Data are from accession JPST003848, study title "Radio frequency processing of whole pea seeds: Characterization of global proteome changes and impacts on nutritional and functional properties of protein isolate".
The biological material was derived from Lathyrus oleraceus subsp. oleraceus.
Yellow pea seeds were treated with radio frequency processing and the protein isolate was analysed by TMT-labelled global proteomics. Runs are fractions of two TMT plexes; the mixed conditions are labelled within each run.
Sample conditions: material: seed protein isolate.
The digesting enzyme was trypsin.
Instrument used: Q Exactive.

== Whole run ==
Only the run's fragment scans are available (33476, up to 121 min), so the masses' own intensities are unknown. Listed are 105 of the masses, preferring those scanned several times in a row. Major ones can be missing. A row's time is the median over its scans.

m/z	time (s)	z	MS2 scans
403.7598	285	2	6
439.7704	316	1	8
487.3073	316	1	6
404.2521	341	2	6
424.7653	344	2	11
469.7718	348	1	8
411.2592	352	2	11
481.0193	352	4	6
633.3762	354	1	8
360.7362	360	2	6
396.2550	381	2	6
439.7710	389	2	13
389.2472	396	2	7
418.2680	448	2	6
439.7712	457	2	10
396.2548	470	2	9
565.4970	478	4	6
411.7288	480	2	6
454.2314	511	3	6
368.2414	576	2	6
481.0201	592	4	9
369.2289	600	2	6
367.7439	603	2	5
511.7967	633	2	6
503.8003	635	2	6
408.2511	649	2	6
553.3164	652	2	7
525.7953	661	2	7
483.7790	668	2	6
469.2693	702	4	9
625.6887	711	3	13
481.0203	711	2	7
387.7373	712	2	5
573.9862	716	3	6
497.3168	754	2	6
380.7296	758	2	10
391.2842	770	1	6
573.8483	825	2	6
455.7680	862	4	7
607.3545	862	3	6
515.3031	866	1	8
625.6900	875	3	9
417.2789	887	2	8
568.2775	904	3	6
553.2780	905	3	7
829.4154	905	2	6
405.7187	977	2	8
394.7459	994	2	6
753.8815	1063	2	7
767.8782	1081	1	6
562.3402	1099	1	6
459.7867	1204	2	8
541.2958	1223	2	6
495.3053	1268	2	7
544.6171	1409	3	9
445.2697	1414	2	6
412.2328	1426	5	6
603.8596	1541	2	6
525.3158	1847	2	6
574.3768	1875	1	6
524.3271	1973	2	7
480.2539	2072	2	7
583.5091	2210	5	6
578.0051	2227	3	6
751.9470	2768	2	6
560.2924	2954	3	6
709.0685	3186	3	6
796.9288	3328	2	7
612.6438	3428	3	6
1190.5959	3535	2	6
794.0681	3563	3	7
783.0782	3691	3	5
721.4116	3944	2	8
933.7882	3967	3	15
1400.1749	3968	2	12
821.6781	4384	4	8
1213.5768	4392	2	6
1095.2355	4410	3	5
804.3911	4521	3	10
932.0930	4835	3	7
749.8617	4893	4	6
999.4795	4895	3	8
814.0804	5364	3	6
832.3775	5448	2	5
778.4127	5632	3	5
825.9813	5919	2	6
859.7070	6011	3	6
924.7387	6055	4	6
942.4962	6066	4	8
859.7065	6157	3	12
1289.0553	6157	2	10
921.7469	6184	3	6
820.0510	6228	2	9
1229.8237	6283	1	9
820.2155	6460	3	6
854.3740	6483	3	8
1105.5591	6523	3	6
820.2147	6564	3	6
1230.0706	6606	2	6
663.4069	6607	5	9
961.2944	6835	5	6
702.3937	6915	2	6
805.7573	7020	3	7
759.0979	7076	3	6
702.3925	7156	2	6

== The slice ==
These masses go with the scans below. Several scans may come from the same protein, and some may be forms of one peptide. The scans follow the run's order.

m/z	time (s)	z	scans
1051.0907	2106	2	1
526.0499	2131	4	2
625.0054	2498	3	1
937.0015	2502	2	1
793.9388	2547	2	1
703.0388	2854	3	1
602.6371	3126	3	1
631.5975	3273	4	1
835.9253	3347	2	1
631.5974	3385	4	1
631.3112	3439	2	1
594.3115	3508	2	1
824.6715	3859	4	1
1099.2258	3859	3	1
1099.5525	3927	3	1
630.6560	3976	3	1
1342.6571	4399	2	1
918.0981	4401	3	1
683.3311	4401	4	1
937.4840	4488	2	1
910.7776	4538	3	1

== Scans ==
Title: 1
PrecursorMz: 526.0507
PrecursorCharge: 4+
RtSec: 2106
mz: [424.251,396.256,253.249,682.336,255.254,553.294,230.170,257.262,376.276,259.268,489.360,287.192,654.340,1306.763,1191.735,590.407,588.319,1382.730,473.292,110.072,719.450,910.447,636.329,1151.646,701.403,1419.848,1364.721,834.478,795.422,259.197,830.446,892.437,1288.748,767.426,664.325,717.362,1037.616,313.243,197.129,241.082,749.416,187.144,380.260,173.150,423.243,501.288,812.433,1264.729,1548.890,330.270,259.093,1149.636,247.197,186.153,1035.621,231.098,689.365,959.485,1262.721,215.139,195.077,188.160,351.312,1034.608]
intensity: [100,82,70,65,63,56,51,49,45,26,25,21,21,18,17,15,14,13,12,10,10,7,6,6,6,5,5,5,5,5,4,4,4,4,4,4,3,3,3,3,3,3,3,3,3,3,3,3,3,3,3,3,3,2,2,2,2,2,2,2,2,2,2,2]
Assignments: 376.276 y(1) +K[TMT6plex]; 489.360 y(2) +L; 590.407 y(3) +T; 719.450 y(4) +E; 834.478 y(5) +D; 1191.735 y(6) +K[TMT6plex]; 1306.763 y(7) +D; 1419.848 y(8) +I; 1548.890 y(9) +E; 287.192 b(1) +[TMT6plex]-G; 424.251 b(2) +H; 553.294 b(3) +E; 682.336 b(4) +E; 795.422 b(5) +I; 910.447 b(6) +D; 423.243 b(7)³⁺ +K[TMT6plex]; 1382.730 b(8) +D; 1288.748 y(7)-H2O; 664.325 b(4)-H2O; 892.437 b(6)-H2O; 1364.721 b(8)-H2O; 259.197 a(1); 396.256 a(2); 654.340 a(4); 767.426 a(5); 187.144 internal-TL-CO; 197.129 internal-TL-H2O; 215.139 internal-TL; 231.098 internal-ET; 241.082 internal-EE-H2O; 259.093 internal-EE; 473.292 internal-DK[TMT6plex]; 588.319 internal-DK[TMT6plex]D; 701.403 internal-IDK[TMT6plex]D; 717.362 internal-DK[TMT6plex]DE; 110.072 immonium H; 230.170 intact tag
Top candidate: [TMT6plex]-GHEEIDK[TMT6plex]DETLK[TMT6plex] (almost certain, 99%)
From: NADPH-dependent aldehyde reductase 1 (KIW84_040221, A0A9D4X4R2)

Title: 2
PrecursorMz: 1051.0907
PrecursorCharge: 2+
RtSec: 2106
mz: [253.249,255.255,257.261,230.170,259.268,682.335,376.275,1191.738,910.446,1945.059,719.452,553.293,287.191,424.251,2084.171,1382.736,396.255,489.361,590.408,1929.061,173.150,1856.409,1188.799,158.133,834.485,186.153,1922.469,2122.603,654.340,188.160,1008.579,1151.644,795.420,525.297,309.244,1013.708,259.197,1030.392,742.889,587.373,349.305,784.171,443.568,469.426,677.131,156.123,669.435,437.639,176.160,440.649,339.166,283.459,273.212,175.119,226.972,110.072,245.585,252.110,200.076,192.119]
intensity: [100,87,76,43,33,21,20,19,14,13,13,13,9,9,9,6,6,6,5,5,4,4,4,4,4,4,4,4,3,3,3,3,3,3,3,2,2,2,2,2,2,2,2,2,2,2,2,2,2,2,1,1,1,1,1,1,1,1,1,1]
Same neutral mass as scan 1, in a different charge state and at about the same time. The peaks in common include scan 1's b(6), b(8), y(1), y(2), y(3), y(4), y(5) and y(6).
Assignments: 376.275 y(1) +K[TMT6plex]; 489.361 y(2) +L; 590.408 y(3) +T; 719.452 y(4) +E; 834.485 y(5) +D; 1191.738 y(6) +K[TMT6plex]; 287.191 b(1) +[TMT6plex]-G; 424.251 b(2) +H; 553.293 b(3) +E; 682.335 b(4) +E; 795.420 b(5) +I; 910.446 b(6) +D; 1382.736 b(8) +K[TMT6plex]D; 587.373 y(6)-H2O²⁺; 259.197 a(1); 396.255 a(2); 525.297 a(3); 654.340 a(4); 110.072 immonium H; 230.170 intact tag
Top candidate: [TMT6plex]-GHEEIDK[TMT6plex]DETLK[TMT6plex] (almost certain, 99%)
From: NADPH-dependent aldehyde reductase 1 (KIW84_040221, A0A9D4X4R2)

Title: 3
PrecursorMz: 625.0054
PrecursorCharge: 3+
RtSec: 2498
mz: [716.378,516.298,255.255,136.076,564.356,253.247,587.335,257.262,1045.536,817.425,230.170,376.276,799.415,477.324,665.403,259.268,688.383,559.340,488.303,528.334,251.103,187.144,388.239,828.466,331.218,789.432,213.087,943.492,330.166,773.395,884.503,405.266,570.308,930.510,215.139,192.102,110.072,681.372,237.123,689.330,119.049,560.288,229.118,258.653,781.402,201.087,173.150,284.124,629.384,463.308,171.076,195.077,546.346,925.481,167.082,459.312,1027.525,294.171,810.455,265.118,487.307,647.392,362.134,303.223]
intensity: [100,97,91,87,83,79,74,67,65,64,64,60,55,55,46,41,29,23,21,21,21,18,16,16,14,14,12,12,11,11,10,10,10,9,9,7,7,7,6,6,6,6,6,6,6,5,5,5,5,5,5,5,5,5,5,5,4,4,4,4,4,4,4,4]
Assignments: 376.276 y(1) +K[TMT6plex]; 477.324 y(2) +T; 564.356 y(3) +S; 665.403 y(4) +T; 828.466 y(5) +Y; 943.492 y(6) +D; 331.218 b(1) +[TMT6plex]-T; 388.239 b(2) +G; 516.298 b(3) +Q; 587.335 b(4) +A; 716.378 b(5) +E; 817.425 b(6) +T; 930.510 b(7) +L; 1045.536 b(8) +D; 459.312 y(2)-H2O; 546.346 y(3)-H2O; 647.392 y(4)-H2O; 810.455 y(5)-H2O; 925.481 y(6)-H2O; 570.308 b(4)-NH3; 799.415 b(6)-H2O; 1027.525 b(8)-H2O; 303.223 a(1); 488.303 a(3); 559.340 a(4); 688.383 a(5); 789.432 a(6); 187.144 internal-TL-CO; 201.087 internal-AE; 215.139 internal-TL; 229.118 internal-LD; 237.123 internal-YT-CO; 265.118 internal-YT; 330.166 internal-TLD; 136.076 immonium Y; 230.170 intact tag
Top candidate: [TMT6plex]-TGQAETLDYTSTK[TMT6plex] (almost certain, 99%)
From: NADPH-dependent aldehyde reductase 1 (KIW84_040221, A0A9D4X4R2)

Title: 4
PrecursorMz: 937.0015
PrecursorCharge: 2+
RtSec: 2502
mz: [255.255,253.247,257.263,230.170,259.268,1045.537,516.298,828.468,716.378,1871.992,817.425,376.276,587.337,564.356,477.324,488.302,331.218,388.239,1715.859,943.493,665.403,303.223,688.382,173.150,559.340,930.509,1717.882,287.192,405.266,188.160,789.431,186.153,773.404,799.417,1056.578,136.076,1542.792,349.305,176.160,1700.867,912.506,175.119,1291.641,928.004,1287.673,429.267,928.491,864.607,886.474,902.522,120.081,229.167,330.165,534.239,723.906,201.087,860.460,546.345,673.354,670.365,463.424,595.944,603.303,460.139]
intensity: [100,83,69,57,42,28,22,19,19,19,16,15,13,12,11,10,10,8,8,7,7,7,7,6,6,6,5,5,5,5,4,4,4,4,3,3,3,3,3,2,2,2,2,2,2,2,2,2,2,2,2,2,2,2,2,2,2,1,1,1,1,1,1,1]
The same neutral mass as scan 3, in a different charge state and at about the same time. Recurring here: that scan's b(7), b(8), y(1), y(2), y(3), y(4), y(5) and y(6).
Assignments: 376.276 y(1) +K[TMT6plex]; 477.324 y(2) +T; 564.356 y(3) +S; 665.403 y(4) +T; 828.468 y(5) +Y; 943.493 y(6) +D; 1056.578 y(7) +L; 1542.792 y(12); 331.218 b(1) +[TMT6plex]-T; 388.239 b(2) +G; 516.298 b(3) +Q; 587.337 b(4) +A; 716.378 b(5) +E; 817.425 b(6) +T; 930.509 b(7) +L; 1045.537 b(8) +D; 546.345 y(3)-H2O; 799.417 b(6)-H2O; 912.506 b(7)-H2O; 1291.641 b(10)-H2O; 303.223 a(1); 488.302 a(3); 559.340 a(4); 688.382 a(5); 789.431 a(6); 928.004 p-H2O²⁺; 928.491 p-NH3²⁺; 330.165 internal-TLD; 136.076 immonium Y; 230.170 intact tag
Top candidate: [TMT6plex]-TGQAETLDYTSTK[TMT6plex] (almost certain, 99%)
From: NADPH-dependent aldehyde reductase 1 (KIW84_040221, A0A9D4X4R2)

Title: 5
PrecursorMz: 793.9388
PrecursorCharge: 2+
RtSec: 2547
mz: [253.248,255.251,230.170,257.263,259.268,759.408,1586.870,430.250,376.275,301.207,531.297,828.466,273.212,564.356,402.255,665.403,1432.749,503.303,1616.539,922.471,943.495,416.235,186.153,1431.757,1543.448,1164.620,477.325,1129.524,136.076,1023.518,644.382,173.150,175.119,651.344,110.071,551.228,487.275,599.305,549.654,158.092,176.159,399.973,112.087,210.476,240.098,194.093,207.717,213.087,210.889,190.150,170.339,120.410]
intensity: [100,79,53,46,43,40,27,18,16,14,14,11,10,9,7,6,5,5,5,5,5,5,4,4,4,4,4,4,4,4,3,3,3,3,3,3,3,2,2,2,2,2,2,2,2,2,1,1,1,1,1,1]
Compared with scan 4, the neutral mass is about 286.13 Da lighter. Recurring here: scan 4's y(1), y(2), y(3), y(4), y(5) and y(6). Moved by the same mass: that scan's b(4) to 301.207 (b(1) here), b(5) to 430.250 (b(2) here), b(6) to 531.297 (b(3) here), b(7) to 644.382 (b(4) here), b(8) to 759.408 (b(5) here).
Assignments: 376.275 y(1) +K[TMT6plex]; 477.325 y(2) +T; 564.356 y(3) +S; 665.403 y(4) +T; 828.466 y(5) +Y; 943.495 y(6) +D; 301.207 b(1) +[TMT6plex]-A; 430.250 b(2) +E; 531.297 b(3) +T; 644.382 b(4) +L; 759.408 b(5) +D; 922.471 b(6) +Y; 1023.518 b(7) +T; 273.212 a(1); 402.255 a(2); 503.303 a(3); 1586.870 p; 136.076 immonium Y; 230.170 intact tag
Top candidate: [TMT6plex]-AETLDYTSTK[TMT6plex] (almost certain, 99%)
From: NADPH-dependent aldehyde reductase 1 (KIW84_040221, A0A9D4X4R2)

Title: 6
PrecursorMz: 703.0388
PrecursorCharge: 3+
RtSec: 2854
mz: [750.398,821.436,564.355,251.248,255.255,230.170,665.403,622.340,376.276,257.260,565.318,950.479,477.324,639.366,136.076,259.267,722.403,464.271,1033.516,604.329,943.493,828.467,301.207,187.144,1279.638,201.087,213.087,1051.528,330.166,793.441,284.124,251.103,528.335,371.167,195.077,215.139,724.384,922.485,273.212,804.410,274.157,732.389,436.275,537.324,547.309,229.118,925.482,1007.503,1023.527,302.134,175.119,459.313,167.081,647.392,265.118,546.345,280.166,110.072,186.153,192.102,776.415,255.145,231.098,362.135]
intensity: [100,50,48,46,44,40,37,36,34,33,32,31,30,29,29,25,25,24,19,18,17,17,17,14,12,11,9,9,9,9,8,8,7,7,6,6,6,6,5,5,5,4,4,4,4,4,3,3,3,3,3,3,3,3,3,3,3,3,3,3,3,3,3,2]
Against scan 3, the neutral mass is about 234.10 Da heavier. Recurring here: scan 3's y(1), y(2), y(3), y(4), y(5) and y(6). Moved by the same mass: that scan's b(1) to 565.318 (b(3) here), b(2) to 622.340 (b(4) here), b(3) to 750.398 (b(5) here), b(4) to 821.436 (b(6) here), b(5) to 950.479 (b(7) here).
Assignments: 376.276 y(1) +K[TMT6plex]; 477.324 y(2) +T; 564.355 y(3) +S; 665.403 y(4) +T; 828.467 y(5) +Y; 943.493 y(6) +D; 301.207 b(1) +[TMT6plex]-A; 464.271 b(2) +Y; 565.318 b(3) +T; 622.340 b(4) +G; 750.398 b(5) +Q; 821.436 b(6) +A; 950.479 b(7) +E; 1051.528 b(8) +T; 1279.638 b(10) +LD; 459.313 y(2)-H2O; 546.345 y(3)-H2O; 647.392 y(4)-H2O; 925.482 y(6)-H2O; 547.309 b(3)-H2O; 604.329 b(4)-H2O; 732.389 b(5)-H2O; 804.410 b(6)-NH3; 1033.516 b(8)-H2O; 273.212 a(1); 436.275 a(2); 537.324 a(3); 722.403 a(5); 793.441 a(6); 922.485 a(7); 1023.527 a(8); 187.144 internal-TL-CO; 201.087 internal-AE; 213.087 internal-ET-H2O; 215.139 internal-TL; 229.118 internal-LD; 231.098 internal-ET; 265.118 internal-YT; 284.124 internal-AET-H2O; 302.134 internal-AET; 330.166 internal-TLD; 136.076 immonium Y; 230.170 intact tag
Top candidate: [TMT6plex]-AYTGQAETLDYTSTK[TMT6plex] (almost certain, 99%)
From: NADPH-dependent aldehyde reductase 1 (KIW84_040221, A0A9D4X4R2)

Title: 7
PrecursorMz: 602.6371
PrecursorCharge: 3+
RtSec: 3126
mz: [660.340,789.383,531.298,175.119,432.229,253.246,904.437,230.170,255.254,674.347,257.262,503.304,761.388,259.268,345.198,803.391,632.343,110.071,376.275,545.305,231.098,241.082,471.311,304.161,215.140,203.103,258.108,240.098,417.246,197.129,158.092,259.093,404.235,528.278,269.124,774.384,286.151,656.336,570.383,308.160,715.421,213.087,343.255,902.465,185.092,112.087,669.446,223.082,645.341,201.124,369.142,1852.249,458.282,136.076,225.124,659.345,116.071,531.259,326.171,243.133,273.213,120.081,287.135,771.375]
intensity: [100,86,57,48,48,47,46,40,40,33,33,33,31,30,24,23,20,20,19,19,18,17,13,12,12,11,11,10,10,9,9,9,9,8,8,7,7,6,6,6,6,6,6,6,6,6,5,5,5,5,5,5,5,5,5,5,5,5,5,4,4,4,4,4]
Assignments: 175.119 y(1) +R; 304.161 y(2) +E; 417.246 y(3) +L; 545.305 y(4) +Q; 674.347 y(5) +E; 803.391 y(6) +E; 904.437 y(7) +T; 345.198 b(1) +[TMT6plex]-D; 432.229 b(2) +S; 531.298 b(3) +V; 660.340 b(4) +E; 789.383 b(5) +E; 902.465 b(6) +I; 158.092 y(1)-NH3; 286.151 y(2)-H2O; 287.135 y(2)-NH3; 528.278 y(4)-NH3; 656.336 y(5)-H2O; 771.375 b(5)-H2O; 404.235 a(2); 503.304 a(3); 632.343 a(4); 761.388 a(5); 197.129 internal-IT-H2O; 203.103 internal-TE-CO; 213.087 internal-TE-H2O; 215.140 internal-IT; 225.124 internal-EI-H2O; 231.098 internal-TE; 240.098 internal-EQ-H2O; 241.082 internal-EE-H2O; 243.133 internal-EI; 258.108 internal-EQ; 259.093 internal-EE; 112.087 immonium R-NH3; 230.170 intact tag
Top candidate: [TMT6plex]-DSVEEITEEQLER (almost certain, 99%)
From: NADPH-dependent aldehyde reductase 1 (KIW84_040221, A0A9D4X4R2)

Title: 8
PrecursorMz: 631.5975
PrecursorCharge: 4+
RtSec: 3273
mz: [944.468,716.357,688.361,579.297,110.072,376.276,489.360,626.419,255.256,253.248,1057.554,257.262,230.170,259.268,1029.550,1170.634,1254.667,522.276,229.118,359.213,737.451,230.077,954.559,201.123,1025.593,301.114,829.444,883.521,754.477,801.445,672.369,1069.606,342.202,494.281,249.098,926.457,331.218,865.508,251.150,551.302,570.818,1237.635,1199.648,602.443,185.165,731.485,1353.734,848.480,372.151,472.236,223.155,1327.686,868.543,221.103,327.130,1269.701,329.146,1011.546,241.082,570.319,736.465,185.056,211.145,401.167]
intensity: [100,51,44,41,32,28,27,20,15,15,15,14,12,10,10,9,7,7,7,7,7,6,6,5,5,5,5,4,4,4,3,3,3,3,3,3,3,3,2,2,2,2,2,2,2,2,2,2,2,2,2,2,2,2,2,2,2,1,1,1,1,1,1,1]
Assignments: 376.276 y(1) +K[TMT6plex]; 489.360 y(2) +L; 626.419 y(3) +H; 754.477 y(4) +Q; 883.521 y(5) +E; 954.559 y(6) +A; 1025.593 y(7) +A; 570.818 y(8)²⁺ +N[Deamidated]; 1254.667 y(9) +N; 1353.734 y(10) +V; 359.213 b(1) +[TMT6plex]-E; 522.276 b(2) +Y; 579.297 b(3) +G; 716.357 b(4) +H; 829.444 b(5) +I; 944.468 b(6) +D; 1057.554 b(7) +I; 1170.634 b(8) +L; 1269.701 b(9) +V; 736.465 y(4)-H2O; 737.451 y(4)-NH3; 865.508 y(5)-H2O; 1237.635 y(9)-NH3; 926.457 b(6)-H2O; 331.218 a(1); 494.281 a(2); 551.302 a(3); 688.361 a(4); 801.445 a(5); 1029.550 a(7); 201.123 internal-ID-CO; 223.155 internal-HI-CO; 229.118 internal-ID; 230.077 internal-NN[Deamidated]; 251.150 internal-HI; 301.114 internal-NN[Deamidated]A; 329.146 internal-VNN[Deamidated]; 342.202 internal-IDI; 372.151 internal-NN[Deamidated]AA; 110.072 immonium H; 230.170 intact tag
Top candidate: [TMT6plex]-EYGHIDILVNN[Deamidated]AAEQHLK[TMT6plex] (about even, 55%) / [TMT6plex]-EYGHIDILVN[Deamidated]NAAEQHLK[TMT6plex] (about even, 45%)
From: NADPH-dependent aldehyde reductase 1 (KIW84_040221, A0A9D4X4R2)

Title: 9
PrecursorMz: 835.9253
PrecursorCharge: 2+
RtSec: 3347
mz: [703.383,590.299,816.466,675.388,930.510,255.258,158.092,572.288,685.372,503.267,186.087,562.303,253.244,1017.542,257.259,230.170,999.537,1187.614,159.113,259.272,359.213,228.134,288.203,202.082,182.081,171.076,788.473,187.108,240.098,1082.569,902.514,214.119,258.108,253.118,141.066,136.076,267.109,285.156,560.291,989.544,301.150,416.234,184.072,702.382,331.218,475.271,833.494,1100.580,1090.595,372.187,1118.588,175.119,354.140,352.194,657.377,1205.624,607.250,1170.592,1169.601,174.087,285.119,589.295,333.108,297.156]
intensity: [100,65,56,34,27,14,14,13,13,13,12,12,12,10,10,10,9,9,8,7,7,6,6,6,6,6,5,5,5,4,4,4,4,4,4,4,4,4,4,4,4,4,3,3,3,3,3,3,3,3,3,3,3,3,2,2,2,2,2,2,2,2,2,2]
Assignments: 182.081 y(1) +Y; 253.118 y(2) +A; 359.213 b(1) +[TMT6plex]-E; 416.234 b(2) +G; 503.267 b(3) +S; 590.299 b(4) +S; 703.383 b(5) +I; 816.466 b(6) +I; 930.510 b(7) +N; 1017.542 b(8) +S; 1118.588 b(9) +T; 1205.624 b(10) +S; 572.288 b(4)-H2O; 685.372 b(5)-H2O; 999.537 b(8)-H2O; 1100.580 b(9)-H2O; 1187.614 b(10)-H2O; 331.218 a(1); 475.271 a(3); 562.303 a(4); 675.388 a(5); 788.473 a(6); 902.514 a(7); 989.544 a(8); 1090.595 a(9); 158.092 internal-NA-CO; 159.113 internal-SV-CO; 174.087 internal-NS-CO; 184.072 internal-NS-H2O; 186.087 internal-NA; 187.108 internal-SV; 202.082 internal-NS; 214.119 internal-VN; 228.134 internal-IN; 285.156 internal-VNA; 301.150 internal-SVN; 372.187 internal-SVNA; 136.076 immonium Y; 230.170 intact tag
Top candidate: [TMT6plex]-EGSSIINSTSVNAY (almost certain, 99%)
From: NADPH-dependent aldehyde reductase 1 (KIW84_040221, A0A9D4X4R2)

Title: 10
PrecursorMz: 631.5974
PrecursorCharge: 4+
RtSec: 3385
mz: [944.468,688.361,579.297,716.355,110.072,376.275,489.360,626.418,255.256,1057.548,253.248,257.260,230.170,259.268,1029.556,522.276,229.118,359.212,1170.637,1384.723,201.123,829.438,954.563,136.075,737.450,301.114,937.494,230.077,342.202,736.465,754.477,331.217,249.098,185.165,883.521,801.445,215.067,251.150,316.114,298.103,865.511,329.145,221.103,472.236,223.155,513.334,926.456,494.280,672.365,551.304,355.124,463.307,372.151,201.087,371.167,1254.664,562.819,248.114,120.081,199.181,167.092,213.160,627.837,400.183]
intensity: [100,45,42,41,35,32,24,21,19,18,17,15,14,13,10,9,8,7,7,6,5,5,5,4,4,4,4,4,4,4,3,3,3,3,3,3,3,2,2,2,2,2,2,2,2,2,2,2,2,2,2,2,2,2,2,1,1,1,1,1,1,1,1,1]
Assignments: 376.275 y(1) +K[TMT6plex]; 489.360 y(2) +L; 626.418 y(3) +H; 754.477 y(4) +Q; 883.521 y(5) +E; 954.563 y(6) +A; 1254.664 y(9) +N[Deamidated]NA; 627.837 y(9)²⁺; 359.212 b(1) +[TMT6plex]-E; 522.276 b(2) +Y; 579.297 b(3) +G; 716.355 b(4) +H; 829.438 b(5) +I; 944.468 b(6) +D; 1057.548 b(7) +I; 1170.637 b(8) +L; 1384.723 b(10) +VN[Deamidated]; 736.465 y(4)-H2O; 737.450 y(4)-NH3; 865.511 y(5)-H2O; 926.456 b(6)-H2O; 331.217 a(1); 494.280 a(2); 551.304 a(3); 688.361 a(4); 801.445 a(5); 1029.556 a(7); 185.165 internal-LV-CO; 201.087 internal-AE; 201.123 internal-ID-CO; 213.160 internal-LV; 223.155 internal-HI-CO; 229.118 internal-ID; 230.077 internal-N[Deamidated]N; 251.150 internal-HI; 301.114 internal-N[Deamidated]NA; 329.145 internal-VN[Deamidated]N; 342.202 internal-IDI; 372.151 internal-N[Deamidated]NAA; 400.183 internal-VN[Deamidated]NA; 110.072 immonium H; 136.075 immonium Y; 230.170 intact tag
Top candidate: [TMT6plex]-EYGHIDILVN[Deamidated]NAAEQHLK[TMT6plex] (highly likely, 85%) / [TMT6plex]-EYGHIDILVNN[Deamidated]AAEQHLK[TMT6plex] (less likely, 15%)
From: NADPH-dependent aldehyde reductase 1 (KIW84_040221, A0A9D4X4R2)

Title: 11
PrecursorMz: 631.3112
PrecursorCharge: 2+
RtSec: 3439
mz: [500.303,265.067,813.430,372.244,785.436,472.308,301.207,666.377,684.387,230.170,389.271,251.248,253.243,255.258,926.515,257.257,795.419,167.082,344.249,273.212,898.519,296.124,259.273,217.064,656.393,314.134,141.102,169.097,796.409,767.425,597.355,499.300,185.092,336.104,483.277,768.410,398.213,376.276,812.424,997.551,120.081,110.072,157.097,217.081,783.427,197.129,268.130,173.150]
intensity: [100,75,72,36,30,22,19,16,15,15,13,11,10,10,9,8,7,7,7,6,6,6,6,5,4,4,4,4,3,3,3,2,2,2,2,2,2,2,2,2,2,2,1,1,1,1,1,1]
Assignments: 265.067 y(2) +PC[+45.9877]; 336.104 y(3) +A; 301.207 b(1) +[+229.1629]-A; 372.244 b(2) +A; 500.303 b(3) +Q; 597.355 b(4) +P; 684.387 b(5) +S; 813.430 b(6) +E; 926.515 b(7) +I; 997.551 b(8) +A; 483.277 b(3)-NH3; 666.377 b(5)-H2O; 795.419 b(6)-H2O; 796.409 b(6)-NH3; 273.212 a(1); 344.249 a(2); 472.308 a(3); 656.393 a(5); 785.436 a(6); 898.519 a(7); 141.102 internal-AP-CO; 157.097 internal-PS-CO; 167.082 internal-PS-H2O; 169.097 internal-AP; 185.092 internal-PS; 217.081 internal-SE; 296.124 internal-PSE-H2O; 314.134 internal-PSE; 230.170 intact tag
Top candidate: [+229.1629]-AAQPSEIAPC[+45.9877] (highly likely, 90%)
From: NADPH-dependent aldehyde reductase 1 (KIW84_040221, A0A9D4X4R2)

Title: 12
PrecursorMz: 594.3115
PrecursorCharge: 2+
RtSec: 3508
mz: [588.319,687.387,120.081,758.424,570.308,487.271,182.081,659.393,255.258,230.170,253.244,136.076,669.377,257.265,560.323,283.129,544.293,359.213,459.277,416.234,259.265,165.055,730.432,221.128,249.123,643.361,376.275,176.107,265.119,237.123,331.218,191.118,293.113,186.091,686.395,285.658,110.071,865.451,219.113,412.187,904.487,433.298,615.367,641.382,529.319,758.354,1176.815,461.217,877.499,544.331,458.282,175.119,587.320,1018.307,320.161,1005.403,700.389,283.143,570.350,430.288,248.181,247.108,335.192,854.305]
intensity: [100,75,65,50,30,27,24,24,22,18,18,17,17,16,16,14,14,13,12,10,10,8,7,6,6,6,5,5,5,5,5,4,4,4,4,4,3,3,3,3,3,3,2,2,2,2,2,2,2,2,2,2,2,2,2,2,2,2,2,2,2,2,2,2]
Assignments: 182.081 y(1) +Y; 283.129 y(2) +T; 359.213 b(1) +[TMT6plex]-E; 416.234 b(2) +G; 487.271 b(3) +A; 588.319 b(4) +T; 687.387 b(5) +V; 758.424 b(6) +A; 265.119 y(2)-H2O; 412.187 y(3)-H2O; 570.308 b(4)-H2O; 669.377 b(5)-H2O; 331.218 a(1); 459.277 a(3); 560.323 a(4); 659.393 a(5); 730.432 a(6); 191.118 internal-AF-CO; 219.113 internal-AF; 221.128 internal-FT-CO; 249.123 internal-FT; 320.161 internal-AFT; 120.081 immonium F; 136.076 immonium Y; 230.170 intact tag
Top candidate: [TMT6plex]-EGATVAFTY (almost certain, 99%)
From: NADPH-dependent aldehyde reductase 1 (KIW84_040221, A0A9D4X4R2)

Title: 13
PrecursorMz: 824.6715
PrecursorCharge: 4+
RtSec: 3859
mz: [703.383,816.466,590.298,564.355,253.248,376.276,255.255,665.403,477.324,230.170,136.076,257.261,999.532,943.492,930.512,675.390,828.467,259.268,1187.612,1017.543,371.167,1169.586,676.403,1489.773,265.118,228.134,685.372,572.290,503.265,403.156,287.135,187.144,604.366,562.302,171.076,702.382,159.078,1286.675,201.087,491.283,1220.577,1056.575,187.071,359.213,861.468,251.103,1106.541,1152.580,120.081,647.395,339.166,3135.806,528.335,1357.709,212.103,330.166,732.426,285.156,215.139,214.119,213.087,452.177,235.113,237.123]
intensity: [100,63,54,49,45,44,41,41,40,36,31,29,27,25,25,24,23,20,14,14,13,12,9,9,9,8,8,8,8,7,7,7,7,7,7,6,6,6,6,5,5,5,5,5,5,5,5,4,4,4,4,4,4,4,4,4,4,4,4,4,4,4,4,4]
Against scan 6, this peptide measures about 1188.56 Da heavier. The peaks in common include scan 6's y(1), y(2), y(3), y(4), y(5) and y(6). Shifted by that mass: that scan's b(1) to 1489.773 (b(13) here).
Assignments: 376.276 y(1) +K[TMT6plex]; 477.324 y(2) +T; 564.355 y(3) +S; 665.403 y(4) +T; 828.467 y(5) +Y; 943.492 y(6) +D; 1056.575 y(7) +L; 1286.675 y(9) +ET; 1357.709 y(10) +A; 359.213 b(1) +[TMT6plex]-E; 503.265 b(3) +GS; 590.298 b(4) +S; 703.383 b(5) +I; 816.466 b(6) +I; 930.512 b(7) +N; 1017.543 b(8) +S; 1489.773 b(13); 647.395 y(4)-H2O; 572.290 b(4)-H2O; 685.372 b(5)-H2O; 999.532 b(8)-H2O; 1187.612 b(10)-H2O; 562.302 a(4); 675.390 a(5); 159.078 internal-TG; 187.144 internal-TL-CO; 201.087 internal-AE; 214.119 internal-VN; 215.139 internal-TL; 228.134 internal-IN; 237.123 internal-YT-CO; 265.118 internal-YT; 285.156 internal-VNA; 287.135 internal-TGQ; 330.166 internal-TLD; 136.076 immonium Y; 230.170 intact tag
Top candidate: [TMT6plex]-EGSSIINSTSVNAYTGQAETLDYTSTK[TMT6plex] (almost certain, 99%)
From: NADPH-dependent aldehyde reductase 1 (KIW84_040221, A0A9D4X4R2)

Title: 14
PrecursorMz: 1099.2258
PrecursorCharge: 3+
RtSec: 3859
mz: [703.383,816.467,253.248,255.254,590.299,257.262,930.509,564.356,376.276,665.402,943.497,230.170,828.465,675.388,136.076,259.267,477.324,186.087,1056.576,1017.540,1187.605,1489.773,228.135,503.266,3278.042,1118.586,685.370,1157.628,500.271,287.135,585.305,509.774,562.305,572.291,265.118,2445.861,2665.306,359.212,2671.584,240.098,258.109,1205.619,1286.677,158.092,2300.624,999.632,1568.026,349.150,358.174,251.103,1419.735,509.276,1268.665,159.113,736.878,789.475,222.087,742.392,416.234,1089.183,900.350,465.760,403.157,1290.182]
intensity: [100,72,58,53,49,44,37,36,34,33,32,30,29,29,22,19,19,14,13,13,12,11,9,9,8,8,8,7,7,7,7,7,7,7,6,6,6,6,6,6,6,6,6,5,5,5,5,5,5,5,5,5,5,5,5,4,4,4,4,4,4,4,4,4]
The same neutral mass as scan 13, in a different charge state and at about the same time. Recurring here: that scan's y(1), y(2), y(3), y(4), y(5), y(6), y(7) and y(9).
Assignments: 376.276 y(1) +K[TMT6plex]; 477.324 y(2) +T; 564.356 y(3) +S; 665.402 y(4) +T; 828.465 y(5) +Y; 943.497 y(6) +D; 1056.576 y(7) +L; 1157.628 y(8) +T; 1286.677 y(9) +E; 359.212 b(1) +[TMT6plex]-E; 416.234 b(2) +G; 503.266 b(3) +S; 590.299 b(4) +S; 703.383 b(5) +I; 816.467 b(6) +I; 930.509 b(7) +N; 1017.540 b(8) +S; 1118.586 b(9) +T; 1205.619 b(10) +S; 1489.773 b(13) +VNA; 1268.665 y(9)-H2O; 572.291 b(4)-H2O; 685.370 b(5)-H2O; 1187.605 b(10)-H2O; 562.305 a(4); 675.388 a(5); 158.092 internal-NA-CO; 186.087 internal-NA; 228.135 internal-IN; 265.118 internal-YT; 287.135 internal-TGQ; 349.150 internal-NAY; 358.174 internal-TGQA; 136.076 immonium Y; 230.170 intact tag
Top candidate: [TMT6plex]-EGSSIINSTSVNAYTGQAETLDYTSTK[TMT6plex] (almost certain, 99%)
From: NADPH-dependent aldehyde reductase 1 (KIW84_040221, A0A9D4X4R2)

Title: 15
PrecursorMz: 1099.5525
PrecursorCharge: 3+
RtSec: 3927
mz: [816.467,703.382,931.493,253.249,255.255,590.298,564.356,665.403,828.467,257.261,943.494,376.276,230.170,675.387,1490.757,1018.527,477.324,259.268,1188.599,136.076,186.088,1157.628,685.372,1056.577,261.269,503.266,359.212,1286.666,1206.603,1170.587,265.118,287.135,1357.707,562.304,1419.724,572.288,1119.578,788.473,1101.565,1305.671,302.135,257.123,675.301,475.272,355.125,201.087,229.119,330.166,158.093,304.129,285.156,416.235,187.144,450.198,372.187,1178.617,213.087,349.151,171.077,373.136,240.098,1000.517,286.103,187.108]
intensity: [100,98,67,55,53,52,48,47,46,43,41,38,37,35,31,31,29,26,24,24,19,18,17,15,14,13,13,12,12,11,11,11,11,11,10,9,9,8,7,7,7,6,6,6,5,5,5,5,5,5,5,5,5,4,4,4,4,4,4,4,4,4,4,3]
Relative to scan 13, the neutral mass is about 0.98 Da heavier. Shared peaks include that scan's y(2), y(3), y(4), y(5), y(6), y(7), y(9) and y(10). Shifted by that mass: that scan's b(7) to 931.493, b(8) to 1018.527, b(13) to 1490.757.
Assignments: 376.276 y(1) +K[TMT6plex]; 477.324 y(2) +T; 564.356 y(3) +S; 665.403 y(4) +T; 828.467 y(5) +Y; 943.494 y(6) +D; 1056.577 y(7) +L; 1157.628 y(8) +T; 1286.666 y(9) +E; 1357.707 y(10) +A; 359.212 b(1) +[TMT6plex]-E; 416.235 b(2) +G; 503.266 b(3) +S; 590.298 b(4) +S; 703.382 b(5) +I; 816.467 b(6) +I; 931.493 b(7) +N[Deamidated]; 1018.527 b(8) +S; 1119.578 b(9) +T; 1206.603 b(10) +S; 1305.671 b(11) +V; 1419.724 b(12) +N; 1490.757 b(13) +A; 572.288 b(4)-H2O; 685.372 b(5)-H2O; 1000.517 b(8)-H2O; 1101.565 b(9)-H2O; 1188.599 b(10)-H2O; 475.272 a(3); 562.304 a(4); 675.387 a(5); 788.473 a(6); 1178.617 a(10); 158.093 internal-NA-CO; 186.088 internal-NA; 187.108 internal-SV; 201.087 internal-AE; 229.119 internal-IN[Deamidated]; 257.123 internal-GQA; 265.118 internal-YT; 285.156 internal-VNA; 287.135 internal-TGQ; 302.135 internal-AET; 330.166 internal-TLD; 349.151 internal-NAY; 372.187 internal-SVNA; 450.198 internal-NAYT; 136.076 immonium Y; 230.170 intact tag
Top candidate: [TMT6plex]-EGSSIIN[Deamidated]STSVNAYTGQAETLDYTSTK[TMT6plex] (almost certain, 99%)
From: NADPH-dependent aldehyde reductase 1 (KIW84_040221, A0A9D4X4R2)

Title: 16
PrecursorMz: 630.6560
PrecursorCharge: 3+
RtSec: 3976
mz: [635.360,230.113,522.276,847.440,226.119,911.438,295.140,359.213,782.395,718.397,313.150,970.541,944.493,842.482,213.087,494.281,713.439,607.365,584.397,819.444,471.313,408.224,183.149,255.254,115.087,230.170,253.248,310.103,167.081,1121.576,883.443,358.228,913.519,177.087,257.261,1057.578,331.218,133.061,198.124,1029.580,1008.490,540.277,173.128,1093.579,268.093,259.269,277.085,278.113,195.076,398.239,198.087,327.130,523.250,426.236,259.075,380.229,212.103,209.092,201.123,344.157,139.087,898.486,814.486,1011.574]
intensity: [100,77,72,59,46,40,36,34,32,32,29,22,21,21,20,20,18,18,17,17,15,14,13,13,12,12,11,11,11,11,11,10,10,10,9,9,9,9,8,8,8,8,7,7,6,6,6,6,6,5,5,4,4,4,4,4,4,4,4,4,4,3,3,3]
Assignments: 133.061 y(1) +N; 230.113 y(2) +P; 344.157 y(3) +N; 359.213 b(1) +[TMT6plex]-E; 522.276 b(2) +Y; 635.360 b(3) +L; 782.395 b(4) +M[Oxidation]; 911.438 b(5) +E; 1008.490 b(6) +P; 1121.576 b(7) +L; 212.103 y(2)-H2O; 213.087 y(2)-NH3; 327.130 y(3)-NH3; 718.397 b(4)-CH4SO; 847.440 b(5)-CH4SO; 944.493 b(6)-CH4SO; 1057.578 b(7)-CH4SO; 331.218 a(1); 494.281 a(2); 607.365 a(3); 883.443 a(5); 1093.579 a(7); 173.128 internal-SI-CO; 198.124 internal-PQ-CO; 201.123 internal-SI; 226.119 internal-PQ; 259.075 internal-M[Oxidation]E-H2O; 277.085 internal-M[Oxidation]E; 295.140 internal-PQS-H2O; 313.150 internal-PQS; 426.236 internal-LPQS; 540.277 internal-PQSIN; 230.170 intact tag
Top candidate: [TMT6plex]-EYLM[Oxidation]EPLPQSINPN (almost certain, 99%)
From: NADPH-dependent aldehyde reductase 1 (KIW84_040221, A0A9D4X4R2)

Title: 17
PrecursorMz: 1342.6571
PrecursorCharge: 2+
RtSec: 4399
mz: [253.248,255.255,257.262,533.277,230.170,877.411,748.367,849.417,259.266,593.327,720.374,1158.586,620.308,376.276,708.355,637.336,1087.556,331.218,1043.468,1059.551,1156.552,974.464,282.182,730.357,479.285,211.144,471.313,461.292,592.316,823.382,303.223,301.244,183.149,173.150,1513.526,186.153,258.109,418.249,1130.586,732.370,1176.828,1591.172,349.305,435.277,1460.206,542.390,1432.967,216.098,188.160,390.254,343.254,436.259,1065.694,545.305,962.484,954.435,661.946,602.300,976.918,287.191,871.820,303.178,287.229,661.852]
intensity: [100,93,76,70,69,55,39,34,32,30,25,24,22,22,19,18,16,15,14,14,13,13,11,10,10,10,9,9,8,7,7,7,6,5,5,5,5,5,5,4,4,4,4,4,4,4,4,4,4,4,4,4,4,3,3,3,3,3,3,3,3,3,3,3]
Assignments: 376.276 y(1) +K[+229.1629]; 479.285 y(2) +C; 593.327 y(3) +N; 708.355 y(4) +D; 823.382 y(5) +D; 1043.468 y(7) +GY; 1156.552 y(8) +I; 331.218 b(1) +[+229.1629]-T; 418.249 b(2) +S; 533.277 b(3) +D; 620.308 b(4) +S; 748.367 b(5) +Q; 877.411 b(6) +E; 974.464 b(7) +P; 1087.556 b(8) +L; 1158.586 b(9) +A; 602.300 b(4)-H2O; 730.357 b(5)-H2O; 303.223 a(1); 390.254 a(2); 592.316 a(4); 720.374 a(5); 849.417 a(6); 1059.551 a(8); 1130.586 a(9); 258.109 internal-AAD; 282.182 internal-PLA; 230.170 intact tag
Top candidate: [+229.1629]-TSDSQEPLAIAADIGYDDNCK[+229.1629] (highly likely, 90%)
From: NADPH-dependent aldehyde reductase 1 (KIW84_040221, A0A9D4X4R2)

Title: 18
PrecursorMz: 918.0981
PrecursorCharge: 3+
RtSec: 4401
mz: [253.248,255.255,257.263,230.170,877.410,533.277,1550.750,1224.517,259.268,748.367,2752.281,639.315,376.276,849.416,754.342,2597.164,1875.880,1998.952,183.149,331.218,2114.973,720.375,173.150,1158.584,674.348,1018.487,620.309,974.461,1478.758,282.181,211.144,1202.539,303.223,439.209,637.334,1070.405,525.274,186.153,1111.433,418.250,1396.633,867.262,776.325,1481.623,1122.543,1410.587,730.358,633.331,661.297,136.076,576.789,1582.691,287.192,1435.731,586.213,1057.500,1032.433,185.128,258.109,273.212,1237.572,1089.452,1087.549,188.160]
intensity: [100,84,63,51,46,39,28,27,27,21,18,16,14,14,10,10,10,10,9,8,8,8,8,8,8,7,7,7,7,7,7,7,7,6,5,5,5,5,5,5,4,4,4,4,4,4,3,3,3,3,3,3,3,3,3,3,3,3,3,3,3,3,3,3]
Assignments: 376.276 y(1) +K[+229.1629]; 525.274 y(2) +C[+45.9877]; 639.315 y(3) +N; 754.342 y(4) +D; 1032.433 y(6) +YD; 1089.452 y(7) +G; 1202.539 y(8) +I; 1410.587 y(10) +AD[+21.9819]; 1481.623 y(11) +A; 1875.880 y(15); 331.218 b(1) +[+229.1629]-T; 418.250 b(2) +S; 533.277 b(3) +D; 620.309 b(4) +S; 748.367 b(5) +Q; 877.410 b(6) +E; 974.461 b(7) +P; 1087.549 b(8) +L; 1158.584 b(9) +A; 1550.750 b(13); 1998.952 b(17); 2114.973 y(17)-H2O; 730.358 b(5)-H2O; 303.223 a(1); 720.375 a(5); 849.416 a(6); 2752.281 p; 282.181 internal-PLA; 136.076 immonium Y; 230.170 intact tag
Top candidate: [TMT6plex]-TSDSQEPLAIAADIGYDDNC[Methylthio]K[TMT6plex] with a sodium ion in place of a proton (+21.982 Da); the site is not settled (about even, 40%)
From: NADPH-dependent aldehyde reductase 1 (KIW84_040221, A0A9D4X4R2), if the peptide is right

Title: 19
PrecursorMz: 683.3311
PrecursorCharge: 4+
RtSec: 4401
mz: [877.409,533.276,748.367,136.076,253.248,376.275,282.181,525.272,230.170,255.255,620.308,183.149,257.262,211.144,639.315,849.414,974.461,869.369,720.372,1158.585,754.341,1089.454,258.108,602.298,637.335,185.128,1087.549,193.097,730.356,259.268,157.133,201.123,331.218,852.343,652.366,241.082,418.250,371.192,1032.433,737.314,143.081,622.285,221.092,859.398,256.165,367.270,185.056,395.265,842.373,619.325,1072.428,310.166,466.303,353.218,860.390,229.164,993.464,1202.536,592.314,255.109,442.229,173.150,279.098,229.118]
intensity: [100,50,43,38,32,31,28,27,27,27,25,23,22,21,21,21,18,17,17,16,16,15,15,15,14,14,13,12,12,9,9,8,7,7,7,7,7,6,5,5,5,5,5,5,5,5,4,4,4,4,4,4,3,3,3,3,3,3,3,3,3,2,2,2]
Compared with scan 17, this peptide measures about 46.00 Da heavier. Shared peaks include that scan's b(3), b(4), b(5), b(6), b(7), b(8), b(9) and y(1). Shifted by that mass: scan 17's y(2) to 525.272, y(3) to 639.315, y(4) to 754.341, y(5) to 869.369, y(7) to 1089.454.
Assignments: 376.275 y(1) +K[+229.1629]; 525.272 y(2) +C[+45.9877]; 639.315 y(3) +N; 754.341 y(4) +D; 869.369 y(5) +D; 1032.433 y(6) +Y; 1089.454 y(7) +G; 1202.536 y(8) +I; 331.218 b(1) +[+229.1629]-T; 418.250 b(2) +S; 533.276 b(3) +D; 620.308 b(4) +S; 748.367 b(5) +Q; 877.409 b(6) +E; 974.461 b(7) +P; 1087.549 b(8) +L; 1158.585 b(9) +A; 622.285 y(3)-NH3; 737.314 y(4)-NH3; 852.343 y(5)-NH3; 1072.428 y(7)-NH3; 602.298 b(4)-H2O; 730.356 b(5)-H2O; 859.398 b(6)-H2O; 860.390 b(6)-NH3; 592.314 a(4); 720.372 a(5); 849.414 a(6); 143.081 internal-AA; 157.133 internal-LA-CO; 183.149 internal-PL-CO; 185.128 internal-LA; 193.097 internal-GY-CO; 201.123 internal-DI-CO; 211.144 internal-PL; 221.092 internal-GY; 229.118 internal-DI; 256.165 internal-AIA; 258.108 internal-QE; 279.098 internal-YD; 282.181 internal-PLA; 371.192 internal-IAAD; 395.265 internal-PLAI; 466.303 internal-PLAIA; 136.076 immonium Y; 230.170 intact tag
Top candidate: [+229.1629]-TSDSQEPLAIAADIGYDDNC[+45.9877]K[+229.1629] (highly likely, 90%)
From: NADPH-dependent aldehyde reductase 1 (KIW84_040221, A0A9D4X4R2)

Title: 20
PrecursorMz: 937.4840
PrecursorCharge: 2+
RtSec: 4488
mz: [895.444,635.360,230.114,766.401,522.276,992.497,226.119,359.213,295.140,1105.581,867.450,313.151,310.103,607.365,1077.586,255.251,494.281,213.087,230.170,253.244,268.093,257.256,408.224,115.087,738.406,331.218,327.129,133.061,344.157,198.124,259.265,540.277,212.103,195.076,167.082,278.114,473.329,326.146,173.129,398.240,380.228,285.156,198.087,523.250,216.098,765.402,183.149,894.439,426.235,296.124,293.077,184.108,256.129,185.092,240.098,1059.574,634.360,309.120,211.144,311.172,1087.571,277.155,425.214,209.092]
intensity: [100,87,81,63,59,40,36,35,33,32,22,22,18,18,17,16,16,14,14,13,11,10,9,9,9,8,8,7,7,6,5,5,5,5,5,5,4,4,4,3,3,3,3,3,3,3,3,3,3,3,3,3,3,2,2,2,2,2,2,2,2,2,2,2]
Against scan 16, this peptide measures about 15.99 Da lighter. Shared peaks include scan 16's b(1), b(2), b(3), y(1), y(2) and y(3). Moved by the same mass: scan 16's b(4) to 766.401, b(5) to 895.444, b(6) to 992.497, b(7) to 1105.581.
Assignments: 133.061 y(1) +N; 230.114 y(2) +P; 344.157 y(3) +N; 359.213 b(1) +[TMT6plex]-E; 522.276 b(2) +Y; 635.360 b(3) +L; 766.401 b(4) +M; 895.444 b(5) +E; 992.497 b(6) +P; 1105.581 b(7) +L; 212.103 y(2)-H2O; 213.087 y(2)-NH3; 326.146 y(3)-H2O; 327.129 y(3)-NH3; 1087.571 b(7)-H2O; 331.218 a(1); 494.281 a(2); 607.365 a(3); 738.406 a(4); 867.450 a(5); 1077.586 a(7); 183.149 internal-PL-CO; 198.087 internal-QS-H2O; 198.124 internal-PQ-CO; 211.144 internal-PL; 216.098 internal-QS; 226.119 internal-PQ; 277.155 internal-YL; 295.140 internal-PQS-H2O; 313.151 internal-PQS; 426.235 internal-LPQS; 540.277 internal-PQSIN; 230.170 intact tag
Top candidate: [TMT6plex]-EYLMEPLPQSINPN (almost certain, 99%)
From: NADPH-dependent aldehyde reductase 1 (KIW84_040221, A0A9D4X4R2)

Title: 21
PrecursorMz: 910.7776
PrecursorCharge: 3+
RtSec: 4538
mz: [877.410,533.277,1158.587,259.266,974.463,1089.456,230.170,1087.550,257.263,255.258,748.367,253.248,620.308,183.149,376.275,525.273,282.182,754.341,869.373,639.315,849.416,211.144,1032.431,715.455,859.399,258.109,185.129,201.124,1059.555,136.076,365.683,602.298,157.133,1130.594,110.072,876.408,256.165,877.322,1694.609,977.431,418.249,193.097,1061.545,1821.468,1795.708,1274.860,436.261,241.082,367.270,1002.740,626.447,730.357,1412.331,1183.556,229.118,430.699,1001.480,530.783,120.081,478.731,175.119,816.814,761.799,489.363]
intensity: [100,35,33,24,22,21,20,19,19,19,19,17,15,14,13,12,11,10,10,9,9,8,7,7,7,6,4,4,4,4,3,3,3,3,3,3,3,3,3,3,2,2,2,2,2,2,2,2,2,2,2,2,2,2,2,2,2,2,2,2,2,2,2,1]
Same neutral mass as scan 19, in a different charge state, but 2 min later. Shared peaks include that scan's b(9), y(1), y(2), y(3), y(4), y(5), y(6) and y(7).
Assignments: 376.275 y(1) +K[+229.1629]; 525.273 y(2) +C[+45.9877]; 639.315 y(3) +N; 754.341 y(4) +D; 869.373 y(5) +D; 1032.431 y(6) +Y; 1089.456 y(7) +G; 418.249 b(2) +[+229.1629]-TS; 533.277 b(3) +D; 620.308 b(4) +S; 748.367 b(5) +Q; 877.410 b(6) +E; 974.463 b(7) +P; 1087.550 b(8) +L; 1158.587 b(9) +A; 602.298 b(4)-H2O; 730.357 b(5)-H2O; 859.399 b(6)-H2O; 849.416 a(6); 1059.555 a(8); 1130.594 a(9); 157.133 internal-LA-CO; 183.149 internal-PL-CO; 185.129 internal-LA; 201.124 internal-DI-CO; 211.144 internal-PL; 229.118 internal-DI; 256.165 internal-AIA; 258.109 internal-QE; 282.182 internal-PLA; 136.076 immonium Y; 230.170 intact tag
Top candidate: [+229.1629]-TSDSQEPLAIAADIGYDDNC[+45.9877]K[+229.1629] (highly likely, 90%)
From: NADPH-dependent aldehyde reductase 1 (KIW84_040221, A0A9D4X4R2)

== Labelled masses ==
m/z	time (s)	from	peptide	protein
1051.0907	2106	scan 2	[TMT6plex]-GHEEIDK[TMT6plex]DETLK[TMT6plex]	NADPH-dependent aldehyde reductase 1 (A0A9D4X4R2)
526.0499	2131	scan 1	[TMT6plex]-GHEEIDK[TMT6plex]DETLK[TMT6plex]	NADPH-dependent aldehyde reductase 1 (A0A9D4X4R2)
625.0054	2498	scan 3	[TMT6plex]-TGQAETLDYTSTK[TMT6plex]	NADPH-dependent aldehyde reductase 1 (A0A9D4X4R2)
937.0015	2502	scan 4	[TMT6plex]-TGQAETLDYTSTK[TMT6plex]	NADPH-dependent aldehyde reductase 1 (A0A9D4X4R2)
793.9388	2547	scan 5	[TMT6plex]-AETLDYTSTK[TMT6plex]	NADPH-dependent aldehyde reductase 1 (A0A9D4X4R2)
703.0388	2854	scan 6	[TMT6plex]-AYTGQAETLDYTSTK[TMT6plex]	NADPH-dependent aldehyde reductase 1 (A0A9D4X4R2)
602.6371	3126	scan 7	[TMT6plex]-DSVEEITEEQLER	NADPH-dependent aldehyde reductase 1 (A0A9D4X4R2)
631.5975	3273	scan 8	[TMT6plex]-EYGHIDILVNN[Deamidated]AAEQHLK[TMT6plex] (site uncertain)	NADPH-dependent aldehyde reductase 1 (A0A9D4X4R2)
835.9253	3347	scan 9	[TMT6plex]-EGSSIINSTSVNAY	NADPH-dependent aldehyde reductase 1 (A0A9D4X4R2)
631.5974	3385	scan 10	[TMT6plex]-EYGHIDILVN[Deamidated]NAAEQHLK[TMT6plex] (site uncertain)	NADPH-dependent aldehyde reductase 1 (A0A9D4X4R2)
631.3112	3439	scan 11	[+229.1629]-AAQPSEIAPC[+45.9877]	NADPH-dependent aldehyde reductase 1 (A0A9D4X4R2)
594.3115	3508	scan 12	[TMT6plex]-EGATVAFTY	NADPH-dependent aldehyde reductase 1 (A0A9D4X4R2)
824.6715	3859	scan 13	[TMT6plex]-EGSSIINSTSVNAYTGQAETLDYTSTK[TMT6plex]	NADPH-dependent aldehyde reductase 1 (A0A9D4X4R2)
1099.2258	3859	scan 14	[TMT6plex]-EGSSIINSTSVNAYTGQAETLDYTSTK[TMT6plex]	NADPH-dependent aldehyde reductase 1 (A0A9D4X4R2)
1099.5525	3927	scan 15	[TMT6plex]-EGSSIIN[Deamidated]STSVNAYTGQAETLDYTSTK[TMT6plex]	NADPH-dependent aldehyde reductase 1 (A0A9D4X4R2)
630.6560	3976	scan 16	[TMT6plex]-EYLM[Oxidation]EPLPQSINPN	NADPH-dependent aldehyde reductase 1 (A0A9D4X4R2)
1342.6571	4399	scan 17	[+229.1629]-TSDSQEPLAIAADIGYDDNCK[+229.1629]	NADPH-dependent aldehyde reductase 1 (A0A9D4X4R2)
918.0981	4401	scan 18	[TMT6plex]-TSDSQEPLAIAADIGYDDNC[Methylthio]K[TMT6plex], carrying a sodium ion in place of a proton (+21.982 Da) at an undetermined site (only a guess)	NADPH-dependent aldehyde reductase 1 (A0A9D4X4R2), if the peptide is right
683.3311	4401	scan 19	[+229.1629]-TSDSQEPLAIAADIGYDDNC[+45.9877]K[+229.1629]	NADPH-dependent aldehyde reductase 1 (A0A9D4X4R2)
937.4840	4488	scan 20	[TMT6plex]-EYLMEPLPQSINPN	NADPH-dependent aldehyde reductase 1 (A0A9D4X4R2)
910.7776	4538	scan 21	[+229.1629]-TSDSQEPLAIAADIGYDDNC[+45.9877]K[+229.1629]	NADPH-dependent aldehyde reductase 1 (A0A9D4X4R2)

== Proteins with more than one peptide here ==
- Scans 1, 2, 3, 4, 5, 6, 7, 8, 9, 10, 11, 12, 13, 14, 15, 16, 17, 19, 20 and 21: 12 peptides of NADPH-dependent aldehyde reductase 1 (KIW84_040221, A0A9D4X4R2). These scans cover residues 20-33, 65-73, 76-87, 94-114, 123-153, 175-201 and 256-265 of its 293 residues. Scan 18 may belong here too.